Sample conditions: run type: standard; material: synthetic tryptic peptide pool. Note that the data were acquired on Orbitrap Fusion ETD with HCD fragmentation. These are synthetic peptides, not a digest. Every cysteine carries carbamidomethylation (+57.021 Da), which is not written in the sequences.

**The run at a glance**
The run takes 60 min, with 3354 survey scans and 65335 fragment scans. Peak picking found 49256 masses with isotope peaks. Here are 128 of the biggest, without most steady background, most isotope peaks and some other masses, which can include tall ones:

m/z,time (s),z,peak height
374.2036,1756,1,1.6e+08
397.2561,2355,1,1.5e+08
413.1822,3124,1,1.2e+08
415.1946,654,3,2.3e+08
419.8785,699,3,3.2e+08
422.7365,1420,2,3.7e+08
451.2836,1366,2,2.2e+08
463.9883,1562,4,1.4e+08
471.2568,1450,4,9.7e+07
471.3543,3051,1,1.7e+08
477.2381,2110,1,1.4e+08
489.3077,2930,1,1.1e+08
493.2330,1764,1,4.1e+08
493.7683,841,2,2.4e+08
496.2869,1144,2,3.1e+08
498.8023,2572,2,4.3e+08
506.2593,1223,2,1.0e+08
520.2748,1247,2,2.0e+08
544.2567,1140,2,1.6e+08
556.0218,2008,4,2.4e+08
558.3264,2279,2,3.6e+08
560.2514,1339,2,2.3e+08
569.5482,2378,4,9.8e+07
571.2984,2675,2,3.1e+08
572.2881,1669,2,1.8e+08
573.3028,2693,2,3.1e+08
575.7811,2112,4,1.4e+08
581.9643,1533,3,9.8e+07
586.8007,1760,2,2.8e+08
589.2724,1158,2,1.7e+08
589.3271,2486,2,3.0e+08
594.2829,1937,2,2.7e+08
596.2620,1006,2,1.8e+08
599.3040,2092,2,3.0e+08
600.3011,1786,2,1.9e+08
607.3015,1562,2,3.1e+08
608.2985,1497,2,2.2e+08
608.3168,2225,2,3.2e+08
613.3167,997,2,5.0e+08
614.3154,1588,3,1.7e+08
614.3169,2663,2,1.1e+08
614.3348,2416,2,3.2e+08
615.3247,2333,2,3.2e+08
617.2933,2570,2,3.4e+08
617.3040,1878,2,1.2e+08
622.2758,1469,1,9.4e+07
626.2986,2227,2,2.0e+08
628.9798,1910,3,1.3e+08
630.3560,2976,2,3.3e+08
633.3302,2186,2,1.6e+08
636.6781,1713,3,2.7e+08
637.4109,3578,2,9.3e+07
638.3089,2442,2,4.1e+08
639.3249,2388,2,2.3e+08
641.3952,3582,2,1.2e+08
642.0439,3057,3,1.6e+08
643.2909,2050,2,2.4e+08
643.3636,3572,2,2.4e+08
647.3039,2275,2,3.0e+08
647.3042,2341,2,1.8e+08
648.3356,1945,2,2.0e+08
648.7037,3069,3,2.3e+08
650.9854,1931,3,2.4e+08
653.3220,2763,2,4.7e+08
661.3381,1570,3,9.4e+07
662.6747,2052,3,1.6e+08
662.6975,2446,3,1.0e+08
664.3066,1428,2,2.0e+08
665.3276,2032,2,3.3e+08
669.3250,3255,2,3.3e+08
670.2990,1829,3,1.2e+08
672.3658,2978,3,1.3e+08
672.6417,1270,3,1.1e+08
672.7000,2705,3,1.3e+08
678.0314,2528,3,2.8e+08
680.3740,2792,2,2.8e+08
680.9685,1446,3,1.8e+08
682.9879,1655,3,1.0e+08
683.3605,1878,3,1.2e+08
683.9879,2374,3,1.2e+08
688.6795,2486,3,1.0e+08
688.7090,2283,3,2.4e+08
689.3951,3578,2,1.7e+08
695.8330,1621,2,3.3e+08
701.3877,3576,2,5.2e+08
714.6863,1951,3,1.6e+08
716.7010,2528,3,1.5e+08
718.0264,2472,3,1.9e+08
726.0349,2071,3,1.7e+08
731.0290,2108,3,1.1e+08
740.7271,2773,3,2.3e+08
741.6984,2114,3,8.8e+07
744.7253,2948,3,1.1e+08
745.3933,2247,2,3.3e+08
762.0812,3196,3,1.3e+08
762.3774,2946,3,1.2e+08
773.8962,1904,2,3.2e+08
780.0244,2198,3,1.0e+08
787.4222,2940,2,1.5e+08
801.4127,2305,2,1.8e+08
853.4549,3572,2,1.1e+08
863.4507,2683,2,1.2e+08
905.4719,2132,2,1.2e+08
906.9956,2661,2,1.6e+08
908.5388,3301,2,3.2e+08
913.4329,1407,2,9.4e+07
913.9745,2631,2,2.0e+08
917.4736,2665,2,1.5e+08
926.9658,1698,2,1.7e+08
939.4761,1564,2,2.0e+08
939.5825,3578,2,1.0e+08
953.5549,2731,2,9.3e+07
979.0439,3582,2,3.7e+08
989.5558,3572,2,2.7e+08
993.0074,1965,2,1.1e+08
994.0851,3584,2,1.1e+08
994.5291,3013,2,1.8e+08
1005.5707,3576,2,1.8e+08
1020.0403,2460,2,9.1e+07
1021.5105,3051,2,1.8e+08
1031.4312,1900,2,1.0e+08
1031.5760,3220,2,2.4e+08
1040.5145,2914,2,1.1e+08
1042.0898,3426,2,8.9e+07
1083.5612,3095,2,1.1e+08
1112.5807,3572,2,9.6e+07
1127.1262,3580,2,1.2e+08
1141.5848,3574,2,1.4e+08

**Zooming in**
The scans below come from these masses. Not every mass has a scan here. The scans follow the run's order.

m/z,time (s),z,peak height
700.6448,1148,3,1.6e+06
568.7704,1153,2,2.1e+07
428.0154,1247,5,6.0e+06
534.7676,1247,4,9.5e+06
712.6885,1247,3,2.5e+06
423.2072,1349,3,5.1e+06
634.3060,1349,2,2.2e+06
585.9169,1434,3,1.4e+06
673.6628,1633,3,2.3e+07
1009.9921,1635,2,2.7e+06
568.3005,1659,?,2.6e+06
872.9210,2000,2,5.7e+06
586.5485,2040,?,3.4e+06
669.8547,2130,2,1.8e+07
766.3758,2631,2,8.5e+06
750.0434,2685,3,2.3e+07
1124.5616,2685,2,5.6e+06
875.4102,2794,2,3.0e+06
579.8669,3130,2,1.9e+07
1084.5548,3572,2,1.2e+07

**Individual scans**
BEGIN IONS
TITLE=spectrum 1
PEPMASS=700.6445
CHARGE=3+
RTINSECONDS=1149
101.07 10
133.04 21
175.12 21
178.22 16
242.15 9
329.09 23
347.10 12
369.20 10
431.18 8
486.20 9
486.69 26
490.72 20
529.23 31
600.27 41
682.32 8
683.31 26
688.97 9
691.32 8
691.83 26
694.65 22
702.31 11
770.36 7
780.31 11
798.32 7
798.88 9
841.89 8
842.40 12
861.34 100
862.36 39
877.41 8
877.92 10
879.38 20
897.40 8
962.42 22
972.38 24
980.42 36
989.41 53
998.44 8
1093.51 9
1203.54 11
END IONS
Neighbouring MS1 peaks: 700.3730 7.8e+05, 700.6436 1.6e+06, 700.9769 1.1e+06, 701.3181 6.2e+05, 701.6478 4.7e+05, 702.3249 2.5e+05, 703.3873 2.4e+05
Assignments:
  175.12 y(1) +R
  369.20 y(3) +GH
  529.23 y(4) +C
  600.27 y(5) +A
  861.34 y(7) +CT
  431.18 y(7)²⁺
  989.41 y(8) +Q
  1203.54 y(10) +TL
  841.89 y(15)²⁺
  877.41 y(16)²⁺ +A
  347.10 b(3) +EGC
  798.32 b(8)
  897.40 b(9) +V
  998.44 b(10) +T
  683.31 y(6)-H2O
  972.38 y(8)-NH3
  486.20 y(8)-H2O²⁺
  486.69 y(8)-NH3²⁺
  329.09 b(3)-H2O
  780.31 b(8)-H2O
  879.38 b(9)-H2O
  980.42 b(10)-H2O
  490.72 b(10)-H2O²⁺
  1093.51 b(11)-H2O
  691.32 b(13)-H2O²⁺
  694.65 p-H2O³⁺
  242.15 LQ internal
  101.07 imm(Q)
  133.04 imm(C(cam))
  842.40 y(15)²⁺ M+1
  862.36 y(7) M+1
Rank 1: EGCASGHVVTLQCTACGHR, probability 99%

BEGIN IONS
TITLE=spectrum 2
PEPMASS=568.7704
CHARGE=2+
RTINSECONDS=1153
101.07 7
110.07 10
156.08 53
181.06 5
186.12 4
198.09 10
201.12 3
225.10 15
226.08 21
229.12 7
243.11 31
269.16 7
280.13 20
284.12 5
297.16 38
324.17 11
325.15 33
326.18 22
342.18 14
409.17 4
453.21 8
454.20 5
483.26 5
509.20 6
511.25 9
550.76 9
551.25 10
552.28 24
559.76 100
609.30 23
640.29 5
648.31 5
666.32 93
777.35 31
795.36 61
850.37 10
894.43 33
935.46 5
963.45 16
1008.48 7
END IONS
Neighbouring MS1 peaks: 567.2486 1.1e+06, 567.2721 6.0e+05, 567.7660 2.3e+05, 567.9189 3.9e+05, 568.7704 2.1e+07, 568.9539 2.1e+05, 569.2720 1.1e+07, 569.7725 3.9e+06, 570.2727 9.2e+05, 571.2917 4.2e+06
Assignments:
  156.08 y(1) +H
  269.16 y(2) +L
  326.18 y(3) +G
  552.28 y(5) +PE
  609.30 y(6) +G
  666.32 y(7) +G
  795.36 y(8) +E
  894.43 y(9) +V
  1008.48 y(10) +N
  243.11 b(2) +QN
  342.18 b(3) +V
  648.31 y(7)-H2O
  777.35 y(8)-H2O
  225.10 b(2)-H2O
  226.08 b(2)-NH3
  324.17 b(3)-H2O
  325.15 b(3)-NH3
  453.21 b(4)-H2O
  454.20 b(4)-NH3
  850.37 b(9)-H2O
  963.45 b(10)-H2O
  101.07 a(1)
  559.76 p-H2O²⁺
  201.12 VE-CO internal
  229.12 VE internal
  284.12 GPE internal
  110.07 imm(H)
Rank 1: QNVEGGPEGLH, probability 99%

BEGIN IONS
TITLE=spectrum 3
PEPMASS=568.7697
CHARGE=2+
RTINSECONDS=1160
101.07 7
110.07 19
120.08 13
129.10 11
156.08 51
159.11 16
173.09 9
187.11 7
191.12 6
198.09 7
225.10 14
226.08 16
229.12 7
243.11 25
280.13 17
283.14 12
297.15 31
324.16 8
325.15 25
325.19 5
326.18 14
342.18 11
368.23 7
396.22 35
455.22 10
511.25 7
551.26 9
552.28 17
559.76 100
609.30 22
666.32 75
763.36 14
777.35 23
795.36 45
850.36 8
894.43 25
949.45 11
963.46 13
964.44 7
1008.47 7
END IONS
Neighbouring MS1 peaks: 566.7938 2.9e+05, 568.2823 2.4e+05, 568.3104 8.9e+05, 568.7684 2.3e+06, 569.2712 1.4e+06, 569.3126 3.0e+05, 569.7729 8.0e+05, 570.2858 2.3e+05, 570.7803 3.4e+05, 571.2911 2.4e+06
Same precursor as scan 2 and at about the same time. The peaks in common include scan 2's y(1), y(3), y(5), y(6), y(7), y(8), y(9) and y(10).
Assignments:
  156.08 y(1) +H
  326.18 y(3) +GL
  455.22 y(4) +E
  552.28 y(5) +P
  609.30 y(6) +G
  666.32 y(7) +G
  795.36 y(8) +E
  894.43 y(9) +V
  1008.47 y(10) +N
  243.11 b(2) +QN
  342.18 b(3) +V
  777.35 y(8)-H2O
  225.10 b(2)-H2O
  226.08 b(2)-NH3
  324.16 b(3)-H2O
  325.15 b(3)-NH3
  850.36 b(9)-H2O
  963.46 b(10)-H2O
  964.44 b(10)-NH3
  101.07 a(1)
  559.76 p-H2O²⁺
  229.12 VE internal
  110.07 imm(H)
Rank 1: QNVEGGPEGLH, probability 99%

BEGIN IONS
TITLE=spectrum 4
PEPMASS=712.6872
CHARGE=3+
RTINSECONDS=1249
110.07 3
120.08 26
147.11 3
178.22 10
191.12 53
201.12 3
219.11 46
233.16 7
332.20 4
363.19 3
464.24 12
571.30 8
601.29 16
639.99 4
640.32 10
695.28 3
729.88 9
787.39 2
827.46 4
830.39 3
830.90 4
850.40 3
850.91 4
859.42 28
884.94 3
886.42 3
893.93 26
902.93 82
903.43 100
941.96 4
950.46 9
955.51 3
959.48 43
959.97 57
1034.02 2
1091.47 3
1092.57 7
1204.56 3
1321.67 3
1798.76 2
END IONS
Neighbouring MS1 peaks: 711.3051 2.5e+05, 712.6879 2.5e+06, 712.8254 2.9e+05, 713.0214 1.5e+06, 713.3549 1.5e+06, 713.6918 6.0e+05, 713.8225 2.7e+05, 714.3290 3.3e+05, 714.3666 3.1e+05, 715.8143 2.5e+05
Assignments:
  147.11 y(1) +K
  363.19 y(3) +SE
  464.24 y(4) +T
  601.29 y(5) +H
  827.46 y(7) +LI
  955.51 y(8) +Q
  1092.57 y(9) +H
  1321.67 y(11) +TQ
  729.88 y(12)²⁺ +H
  787.39 y(13)²⁺ +D
  830.90 y(14)²⁺ +S
  859.42 y(15)²⁺ +G
  902.93 y(16)²⁺ +S
  959.48 y(17)²⁺ +I
  639.99 y(17)³⁺
  219.11 b(2) +AF
  332.20 b(3) +I
  850.40 y(15)-H2O²⁺
  850.91 y(15)-NH3²⁺
  893.93 y(16)-H2O²⁺
  950.46 y(17)-H2O²⁺
  191.12 a(2)
  201.12 IS internal
  110.07 imm(H)
  120.08 imm(F)
  903.43 y(16)²⁺ M+1
  959.97 y(17)²⁺ M+1
Rank 1: AFISGSDHTQHQLIHTSEK, probability 99%

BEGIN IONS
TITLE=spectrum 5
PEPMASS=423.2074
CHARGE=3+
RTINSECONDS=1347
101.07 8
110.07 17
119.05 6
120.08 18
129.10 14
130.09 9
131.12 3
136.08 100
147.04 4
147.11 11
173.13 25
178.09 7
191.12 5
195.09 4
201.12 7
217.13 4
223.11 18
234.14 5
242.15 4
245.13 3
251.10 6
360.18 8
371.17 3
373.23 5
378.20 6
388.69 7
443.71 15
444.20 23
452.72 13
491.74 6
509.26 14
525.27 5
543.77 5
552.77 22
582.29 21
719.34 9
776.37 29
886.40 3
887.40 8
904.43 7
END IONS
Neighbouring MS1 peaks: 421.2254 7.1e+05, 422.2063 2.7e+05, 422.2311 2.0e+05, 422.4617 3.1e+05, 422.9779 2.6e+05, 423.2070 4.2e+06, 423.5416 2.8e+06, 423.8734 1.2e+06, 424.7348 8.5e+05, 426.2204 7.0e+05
Assignments:
  147.11 y(1) +K
  234.14 y(2) +S
  378.20 y(4) +GS
  582.29 y(6) +GF
  719.34 y(7) +H
  360.18 y(7)²⁺
  776.37 y(8) +G
  388.69 y(8)²⁺
  904.43 y(9) +Q
  452.72 y(9)²⁺
  509.26 y(10)²⁺ +L
  552.77 y(11)²⁺ +S
  251.10 b(2) +YS
  129.10 y(1)-H2O
  130.09 y(1)-NH3
  887.40 y(9)-NH3
  443.71 y(9)-H2O²⁺
  444.20 y(9)-NH3²⁺
  543.77 y(11)-H2O²⁺
  223.11 a(2)
  173.13 SL-CO internal
  195.09 GH internal
  201.12 SL internal
  242.15 LQ internal
  101.07 imm(Q)
  110.07 imm(H)
  120.08 imm(F)
  136.08 imm(Y)
Rank 1: YSLQGHGFGSSK, probability 99%

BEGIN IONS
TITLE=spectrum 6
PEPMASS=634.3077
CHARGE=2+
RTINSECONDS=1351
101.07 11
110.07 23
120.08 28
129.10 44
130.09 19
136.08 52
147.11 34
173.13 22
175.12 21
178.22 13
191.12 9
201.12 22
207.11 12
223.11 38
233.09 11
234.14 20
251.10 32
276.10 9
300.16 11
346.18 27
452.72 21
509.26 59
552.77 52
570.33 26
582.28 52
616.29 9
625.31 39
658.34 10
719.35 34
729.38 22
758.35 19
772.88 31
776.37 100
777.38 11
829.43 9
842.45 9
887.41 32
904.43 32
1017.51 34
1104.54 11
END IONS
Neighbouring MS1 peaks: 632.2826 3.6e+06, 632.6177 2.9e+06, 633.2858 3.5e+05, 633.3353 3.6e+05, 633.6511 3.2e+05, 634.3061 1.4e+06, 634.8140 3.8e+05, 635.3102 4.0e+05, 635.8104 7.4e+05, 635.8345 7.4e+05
Same neutral mass as scan 5, in a different charge state and at about the same time. Shared peaks include that scan's y(2), y(6), y(7), y(8), y(9), y(9)²⁺, y(10)²⁺ and y(11)²⁺.
Assignments:
  147.11 y(1) +K
  234.14 y(2) +S
  582.28 y(6)
  719.35 y(7) +H
  776.37 y(8) +G
  904.43 y(9) +Q
  452.72 y(9)²⁺
  1017.51 y(10) +L
  509.26 y(10)²⁺
  1104.54 y(11) +S
  552.77 y(11)²⁺
  251.10 b(2) +YS
  129.10 y(1)-H2O
  130.09 y(1)-NH3
  758.35 y(8)-H2O
  887.41 y(9)-NH3
  233.09 b(2)-H2O
  346.18 b(3)-H2O
  223.11 a(2)
  625.31 p-H2O²⁺
  173.13 SL-CO internal
  201.12 SL internal
  101.07 imm(Q)
  110.07 imm(H)
  120.08 imm(F)
  136.08 imm(Y)
  777.38 y(8) M+1
Rank 1: YSLQGHGFGSSK, probability 99%

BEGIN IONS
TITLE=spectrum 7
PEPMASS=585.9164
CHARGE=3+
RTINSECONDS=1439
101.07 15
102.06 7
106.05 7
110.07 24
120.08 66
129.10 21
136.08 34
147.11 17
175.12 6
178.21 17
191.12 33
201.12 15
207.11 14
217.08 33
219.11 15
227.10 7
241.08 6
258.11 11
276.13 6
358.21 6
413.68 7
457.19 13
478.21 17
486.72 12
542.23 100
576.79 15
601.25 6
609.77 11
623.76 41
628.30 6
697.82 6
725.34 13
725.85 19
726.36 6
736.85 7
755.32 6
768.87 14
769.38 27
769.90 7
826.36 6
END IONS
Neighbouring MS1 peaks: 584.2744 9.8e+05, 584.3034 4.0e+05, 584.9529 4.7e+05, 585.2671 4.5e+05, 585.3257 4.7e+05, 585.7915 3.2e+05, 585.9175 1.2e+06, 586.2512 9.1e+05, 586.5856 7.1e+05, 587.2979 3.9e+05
Assignments:
  106.05 y(1) +S
  755.32 b(6)
  826.36 b(7) +A
  413.68 b(7)²⁺
  478.21 b(8)²⁺ +E
  542.23 b(9)²⁺ +Q
  623.76 b(10)²⁺ +Y
  217.08 y(2)-H2O
  258.11 EQ internal
  276.13 FQ internal
  101.07 imm(Q)
  102.06 imm(E)
  110.07 imm(H)
  120.08 imm(F)
  136.08 imm(Y)
Rank 1: HEHHDVAEQYFQES, probability 90%

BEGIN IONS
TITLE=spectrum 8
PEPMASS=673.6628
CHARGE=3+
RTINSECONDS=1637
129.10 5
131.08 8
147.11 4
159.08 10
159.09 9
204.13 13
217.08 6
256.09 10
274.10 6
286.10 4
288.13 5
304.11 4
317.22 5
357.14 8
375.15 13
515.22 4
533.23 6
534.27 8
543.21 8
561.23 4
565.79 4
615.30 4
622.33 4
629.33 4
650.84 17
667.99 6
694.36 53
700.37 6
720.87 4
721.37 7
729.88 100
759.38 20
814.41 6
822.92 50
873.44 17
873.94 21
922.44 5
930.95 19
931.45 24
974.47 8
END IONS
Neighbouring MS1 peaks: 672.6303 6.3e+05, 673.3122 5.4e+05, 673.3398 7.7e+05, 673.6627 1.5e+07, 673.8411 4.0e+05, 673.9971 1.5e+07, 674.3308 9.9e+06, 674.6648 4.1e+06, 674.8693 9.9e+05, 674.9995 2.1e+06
Assignments:
  147.11 y(1) +K
  204.13 y(2) +G
  317.22 y(3) +L
  534.27 y(5) +GC
  759.38 y(7) +PQ
  974.47 y(9) +SQ
  565.79 y(10)²⁺ +R
  622.33 y(11)²⁺ +I
  650.84 y(12)²⁺ +G
  694.36 y(13)²⁺ +S
  729.88 y(14)²⁺ +A
  822.92 y(15)²⁺ +W
  873.44 y(16)²⁺ +T
  930.95 y(17)²⁺ +D
  159.08 b(2) +AS
  274.10 b(3) +D
  375.15 b(4) +T
  561.23 b(5) +W
  129.10 y(1)-H2O
  720.87 y(14)-H2O²⁺
  721.37 y(14)-NH3²⁺
  814.41 y(15)-NH3²⁺
  922.44 y(17)-NH3²⁺
  256.09 b(3)-H2O
  357.14 b(4)-H2O
  543.21 b(5)-H2O
  131.08 a(2)
  533.23 a(5)
  667.99 p-NH3³⁺
  217.08 DT internal
  286.10 SDT-H2O internal
  288.13 TW internal
  304.11 SDT internal
  159.09 imm(W)
  873.94 y(16)²⁺ M+1
  931.45 y(17)²⁺ M+1
Rank 1: ASDTWASGIRSQPQGCLGK, probability 99%

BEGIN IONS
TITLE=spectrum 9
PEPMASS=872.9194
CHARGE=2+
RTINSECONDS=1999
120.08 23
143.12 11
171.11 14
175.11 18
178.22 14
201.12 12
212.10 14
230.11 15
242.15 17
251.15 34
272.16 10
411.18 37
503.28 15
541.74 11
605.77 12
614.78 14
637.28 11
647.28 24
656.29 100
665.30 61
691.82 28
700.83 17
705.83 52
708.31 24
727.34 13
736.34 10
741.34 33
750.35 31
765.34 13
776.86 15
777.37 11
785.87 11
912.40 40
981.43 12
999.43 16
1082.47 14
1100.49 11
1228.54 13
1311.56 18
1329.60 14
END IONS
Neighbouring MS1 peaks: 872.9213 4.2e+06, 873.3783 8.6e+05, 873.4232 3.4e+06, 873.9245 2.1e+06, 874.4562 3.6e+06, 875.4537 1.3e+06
Assignments:
  175.11 y(2) +VG
  251.15 b(2) +LH
  411.18 b(3) +C
  637.28 b(5) +PE
  708.31 b(6) +A
  765.34 b(7) +G
  912.40 b(8) +F
  999.43 b(9) +S
  1100.49 b(10) +T
  1228.54 b(11) +Q
  614.78 b(11)²⁺
  1329.60 b(12) +T
  665.30 b(12)²⁺
  750.35 b(14)²⁺ +VA
  785.87 b(15)²⁺ +A
  981.43 b(9)-H2O
  1082.47 b(10)-H2O
  541.74 b(10)-H2O²⁺
  605.77 b(11)-H2O²⁺
  1311.56 b(12)-H2O
  656.29 b(12)-H2O²⁺
  705.83 b(13)-H2O²⁺
  741.34 b(14)-H2O²⁺
  776.86 b(15)-H2O²⁺
  143.12 VA-CO internal
  171.11 VA internal
  201.12 TV internal
  212.10 TQ-H2O internal
  230.11 TQ internal
  242.15 VAA internal
  272.16 TVA internal
  120.08 imm(F)
  777.37 b(15)-H2O²⁺ M+1
Rank 1: LHCPEAGFSTQTVAAVG, probability 99%

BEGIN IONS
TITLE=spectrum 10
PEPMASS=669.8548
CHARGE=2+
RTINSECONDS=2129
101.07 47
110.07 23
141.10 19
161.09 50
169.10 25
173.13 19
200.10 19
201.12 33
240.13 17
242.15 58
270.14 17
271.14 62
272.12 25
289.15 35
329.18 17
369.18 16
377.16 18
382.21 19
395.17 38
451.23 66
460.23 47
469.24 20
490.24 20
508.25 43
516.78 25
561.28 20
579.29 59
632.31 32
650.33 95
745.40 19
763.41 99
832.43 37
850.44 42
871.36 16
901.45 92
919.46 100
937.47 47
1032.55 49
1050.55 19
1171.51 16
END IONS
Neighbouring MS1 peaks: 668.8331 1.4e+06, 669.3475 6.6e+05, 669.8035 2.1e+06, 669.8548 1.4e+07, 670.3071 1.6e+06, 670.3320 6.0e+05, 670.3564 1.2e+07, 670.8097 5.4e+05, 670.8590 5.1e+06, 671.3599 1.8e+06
Assignments:
  161.09 y(2) +AA
  289.15 y(3) +Q
  395.17 b(3) +EQH
  508.25 b(4) +L
  579.29 b(5) +A
  650.33 b(6) +A
  763.41 b(7) +L
  382.21 b(7)²⁺
  850.44 b(8) +S
  937.47 b(9) +S
  469.24 b(9)²⁺
  1050.55 b(10) +L
  271.14 y(3)-H2O
  272.12 y(3)-NH3
  377.16 b(3)-H2O
  490.24 b(4)-H2O
  561.28 b(5)-H2O
  632.31 b(6)-H2O
  745.40 b(7)-H2O
  832.43 b(8)-H2O
  919.46 b(9)-H2O
  460.23 b(9)-H2O²⁺
  1032.55 b(10)-H2O
  516.78 b(10)-H2O²⁺
  173.13 LS-CO internal
  200.10 QA internal
  201.12 LS internal
  242.15 LQ internal
  329.18 SLQ internal
  101.07 imm(Q)
  110.07 imm(H)
Rank 1: EQHLAALSSLQAA, probability 99%

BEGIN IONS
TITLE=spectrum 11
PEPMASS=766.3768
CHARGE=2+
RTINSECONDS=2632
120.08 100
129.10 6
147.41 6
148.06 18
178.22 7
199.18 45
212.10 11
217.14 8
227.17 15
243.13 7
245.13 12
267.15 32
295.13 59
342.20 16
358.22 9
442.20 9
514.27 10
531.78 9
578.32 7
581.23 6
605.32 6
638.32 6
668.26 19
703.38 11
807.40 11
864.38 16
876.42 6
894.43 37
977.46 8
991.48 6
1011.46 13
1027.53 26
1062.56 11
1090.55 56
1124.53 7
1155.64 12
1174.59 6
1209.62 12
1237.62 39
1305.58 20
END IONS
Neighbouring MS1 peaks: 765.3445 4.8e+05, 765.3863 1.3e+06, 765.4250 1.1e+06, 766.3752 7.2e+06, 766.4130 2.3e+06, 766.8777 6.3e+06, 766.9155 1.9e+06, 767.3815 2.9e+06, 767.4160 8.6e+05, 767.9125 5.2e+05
Assignments:
  148.06 y(1) +E
  295.13 y(2) +F
  442.20 y(3) +F
  638.32 y(5) +PV
  1305.58 y(11)
  227.17 b(2) +II
  342.20 b(3) +D
  807.40 b(7)
  894.43 b(8) +S
  991.48 b(9) +P
  1090.55 b(10) +V
  1237.62 b(11) +F
  876.42 b(8)-H2O
  199.18 a(2)
  1062.56 a(10)
  1209.62 a(11)
  120.08 imm(F)
Rank 1: IIDVNDHSPVFFE, probability 99%

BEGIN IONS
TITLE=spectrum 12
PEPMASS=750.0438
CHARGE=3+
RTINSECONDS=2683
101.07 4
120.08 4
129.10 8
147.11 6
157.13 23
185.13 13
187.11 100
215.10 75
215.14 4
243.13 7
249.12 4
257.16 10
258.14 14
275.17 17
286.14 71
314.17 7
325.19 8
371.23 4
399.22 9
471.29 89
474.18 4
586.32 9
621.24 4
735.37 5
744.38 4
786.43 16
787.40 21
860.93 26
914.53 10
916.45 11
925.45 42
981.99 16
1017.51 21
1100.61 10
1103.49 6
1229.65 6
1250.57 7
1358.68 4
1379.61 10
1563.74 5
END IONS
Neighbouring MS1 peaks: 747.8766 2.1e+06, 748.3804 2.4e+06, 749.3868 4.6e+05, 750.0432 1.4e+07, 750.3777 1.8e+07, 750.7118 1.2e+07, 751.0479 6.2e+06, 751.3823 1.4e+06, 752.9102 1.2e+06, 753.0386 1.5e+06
Assignments:
  147.11 y(1) +K
  275.17 y(2) +Q
  471.29 y(4) +PV
  586.32 y(5) +D
  786.43 y(7) +SL
  914.53 y(8) +K
  1100.61 y(9) +W
  1229.65 y(10) +E
  1358.68 y(11) +E
  787.40 y(13)²⁺ +SQ
  860.93 y(14)²⁺ +F
  925.45 y(15)²⁺ +E
  981.99 y(16)²⁺ +I
  1017.51 y(17)²⁺ +A
  215.10 b(2) +DV
  286.14 b(3) +A
  399.22 b(4) +I
  129.10 y(1)-H2O
  257.16 y(2)-H2O
  735.37 y(12)-NH3²⁺
  916.45 y(15)-H2O²⁺
  187.11 a(2)
  258.14 a(3)
  371.23 a(4)
  157.13 AI-CO internal
  185.13 AI internal
  215.14 IE-CO internal
  243.13 IE internal
  314.17 AIE internal
  325.19 PVQ internal
  474.18 SQEE internal
  101.07 imm(Q)
  120.08 imm(F)
Rank 1: DVAIEFSQEEWKSLDPVQK, probability 99%

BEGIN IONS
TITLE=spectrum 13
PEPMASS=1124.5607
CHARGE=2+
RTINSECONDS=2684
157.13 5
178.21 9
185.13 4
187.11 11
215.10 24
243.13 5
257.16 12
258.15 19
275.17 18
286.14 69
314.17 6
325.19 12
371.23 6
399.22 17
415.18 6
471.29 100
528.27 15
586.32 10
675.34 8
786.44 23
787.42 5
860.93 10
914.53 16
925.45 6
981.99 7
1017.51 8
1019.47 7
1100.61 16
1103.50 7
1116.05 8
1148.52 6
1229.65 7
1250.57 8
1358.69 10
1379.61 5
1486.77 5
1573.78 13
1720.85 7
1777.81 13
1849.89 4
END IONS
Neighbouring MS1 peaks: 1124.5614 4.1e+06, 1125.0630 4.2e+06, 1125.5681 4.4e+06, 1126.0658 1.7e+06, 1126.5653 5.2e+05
Same neutral mass as scan 12, in a different charge state and at about the same time. The peaks in common include scan 12's y(8), y(9), y(10), y(11), y(14)²⁺, y(15)²⁺, y(16)²⁺ and y(17)²⁺.
Assignments:
  275.17 y(2) +QK
  471.29 y(4) +PV
  586.32 y(5) +D
  786.44 y(7) +SL
  914.53 y(8) +K
  1100.61 y(9) +W
  1229.65 y(10) +E
  1358.69 y(11) +E
  1486.77 y(12) +Q
  1573.78 y(13) +S
  1720.85 y(14) +F
  860.93 y(14)²⁺
  1849.89 y(15) +E
  925.45 y(15)²⁺
  981.99 y(16)²⁺ +I
  1017.51 y(17)²⁺ +A
  215.10 b(2) +DV
  286.14 b(3) +A
  399.22 b(4) +I
  528.27 b(5) +E
  675.34 b(6) +F
  1019.47 b(9) +SQE
  1148.52 b(10) +E
  1777.81 b(15)
  257.16 y(2)-H2O
  187.11 a(2)
  258.15 a(3)
  371.23 a(4)
  1116.05 p-NH3²⁺
  157.13 AI-CO internal
  185.13 AI internal
  243.13 IE internal
  314.17 AIE internal
  325.19 PVQ internal
Rank 1: DVAIEFSQEEWKSLDPVQK, probability 99%

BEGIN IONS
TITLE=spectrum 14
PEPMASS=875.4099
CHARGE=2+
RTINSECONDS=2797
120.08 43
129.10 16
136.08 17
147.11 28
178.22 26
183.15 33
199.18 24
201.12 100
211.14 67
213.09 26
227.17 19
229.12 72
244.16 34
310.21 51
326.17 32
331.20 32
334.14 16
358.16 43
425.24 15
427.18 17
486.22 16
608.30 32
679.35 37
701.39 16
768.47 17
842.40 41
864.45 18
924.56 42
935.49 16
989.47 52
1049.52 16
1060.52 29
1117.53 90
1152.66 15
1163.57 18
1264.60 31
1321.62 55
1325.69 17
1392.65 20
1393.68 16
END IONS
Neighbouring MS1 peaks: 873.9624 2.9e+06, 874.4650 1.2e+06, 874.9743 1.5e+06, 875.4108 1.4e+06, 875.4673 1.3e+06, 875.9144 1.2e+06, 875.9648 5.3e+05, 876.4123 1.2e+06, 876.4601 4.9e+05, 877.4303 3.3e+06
Assignments:
  147.11 y(1) +K
  244.16 y(2) +P
  331.20 y(3) +S
  608.30 y(5) +NY
  679.35 y(6) +A
  842.40 y(7) +Y
  989.47 y(8) +F
  1060.52 y(9) +A
  1117.53 y(10) +G
  1264.60 y(11) +F
  1321.62 y(12) +G
  1392.65 y(13) +A
  229.12 b(2) +DL
  358.16 b(3) +E
  486.22 b(5) +AG
  129.10 y(1)-H2O
  201.12 a(2)
  120.08 imm(F)
  136.08 imm(Y)
Rank 1: DLEAGFGAFYANYSPK, probability 99%

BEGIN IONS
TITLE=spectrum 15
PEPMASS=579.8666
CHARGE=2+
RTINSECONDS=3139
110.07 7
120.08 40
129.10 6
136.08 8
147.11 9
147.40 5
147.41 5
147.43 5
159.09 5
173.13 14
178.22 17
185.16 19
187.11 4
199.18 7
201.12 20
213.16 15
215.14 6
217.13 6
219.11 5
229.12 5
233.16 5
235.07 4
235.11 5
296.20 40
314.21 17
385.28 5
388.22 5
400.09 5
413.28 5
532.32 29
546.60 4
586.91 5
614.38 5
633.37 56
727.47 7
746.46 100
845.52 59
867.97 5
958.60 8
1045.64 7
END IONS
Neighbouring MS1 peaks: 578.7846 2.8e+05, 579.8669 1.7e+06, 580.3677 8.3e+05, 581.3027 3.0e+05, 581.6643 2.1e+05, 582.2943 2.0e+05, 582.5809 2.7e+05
Assignments:
  532.32 y(4)
  633.37 y(5) +T
  746.46 y(6) +L
  845.52 y(7) +V
  958.60 y(8) +I
  1045.64 y(9) +S
  201.12 b(2) +LS
  314.21 b(3) +I
  413.28 b(4) +V
  296.20 b(3)-H2O
  173.13 a(2)
  385.28 a(4)
  185.16 IV-CO internal
  213.16 IV internal
  215.14 LT internal
  120.08 imm(F)
Rank 1: LSIVLTPRFL, probability 99%

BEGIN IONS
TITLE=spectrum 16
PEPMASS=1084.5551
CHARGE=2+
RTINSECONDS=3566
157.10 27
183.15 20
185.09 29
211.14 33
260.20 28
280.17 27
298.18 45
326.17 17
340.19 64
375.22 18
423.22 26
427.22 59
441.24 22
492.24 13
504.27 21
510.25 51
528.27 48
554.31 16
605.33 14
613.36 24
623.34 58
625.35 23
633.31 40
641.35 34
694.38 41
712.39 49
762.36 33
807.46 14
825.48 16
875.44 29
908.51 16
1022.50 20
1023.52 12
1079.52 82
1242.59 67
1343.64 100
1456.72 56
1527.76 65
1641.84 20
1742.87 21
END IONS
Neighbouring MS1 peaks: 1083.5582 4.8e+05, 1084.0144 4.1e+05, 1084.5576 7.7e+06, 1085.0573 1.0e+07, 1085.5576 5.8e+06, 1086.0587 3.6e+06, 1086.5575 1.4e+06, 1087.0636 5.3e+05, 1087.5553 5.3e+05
Assignments:
  260.20 y(2) +LK
  375.22 y(3) +D
  504.27 y(4) +E
  633.31 y(5) +E
  762.36 y(6) +E
  875.44 y(7) +L
  1022.50 y(8) +F
  1079.52 y(9) +G
  1242.59 y(10) +Y
  1343.64 y(11) +T
  1456.72 y(12) +L
  1527.76 y(13) +A
  185.09 b(2) +SP
  298.18 b(3) +L
  427.22 b(4) +E
  528.27 b(5) +T
  641.35 b(6) +L
  712.39 b(7) +A
  280.17 b(3)-H2O
  510.25 b(5)-H2O
  623.34 b(6)-H2O
  694.38 b(7)-H2O
  807.46 b(8)-H2O
  908.51 b(9)-H2O
  157.10 a(2)
  613.36 a(6)
  183.15 PL-CO internal
  211.14 PL internal
  340.19 PLE internal
  441.24 PLET internal
  554.31 PLETL internal
  625.35 PLETLA internal
  1023.52 y(8) M+1
Rank 1: SPLETLALTYGFLEEEDLK, probability 99%

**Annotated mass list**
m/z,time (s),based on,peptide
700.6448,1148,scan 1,EGCASGHVVTLQCTACGHR
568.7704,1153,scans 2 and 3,QNVEGGPEGLH
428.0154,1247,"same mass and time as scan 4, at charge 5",AFISGSDHTQHQLIHTSEK
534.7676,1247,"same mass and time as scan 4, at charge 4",AFISGSDHTQHQLIHTSEK
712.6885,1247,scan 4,AFISGSDHTQHQLIHTSEK
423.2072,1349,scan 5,YSLQGHGFGSSK
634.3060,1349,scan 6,YSLQGHGFGSSK
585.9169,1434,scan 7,HEHHDVAEQYFQES
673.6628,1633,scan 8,ASDTWASGIRSQPQGCLGK
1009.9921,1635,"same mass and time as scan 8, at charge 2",ASDTWASGIRSQPQGCLGK
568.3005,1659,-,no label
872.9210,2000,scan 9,LHCPEAGFSTQTVAAVG
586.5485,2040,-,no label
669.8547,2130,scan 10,EQHLAALSSLQAA
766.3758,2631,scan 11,IIDVNDHSPVFFE
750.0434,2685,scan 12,DVAIEFSQEEWKSLDPVQK
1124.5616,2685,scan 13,DVAIEFSQEEWKSLDPVQK
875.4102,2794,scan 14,DLEAGFGAFYANYSPK
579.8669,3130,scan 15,LSIVLTPRFL
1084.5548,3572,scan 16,SPLETLALTYGFLEEEDLK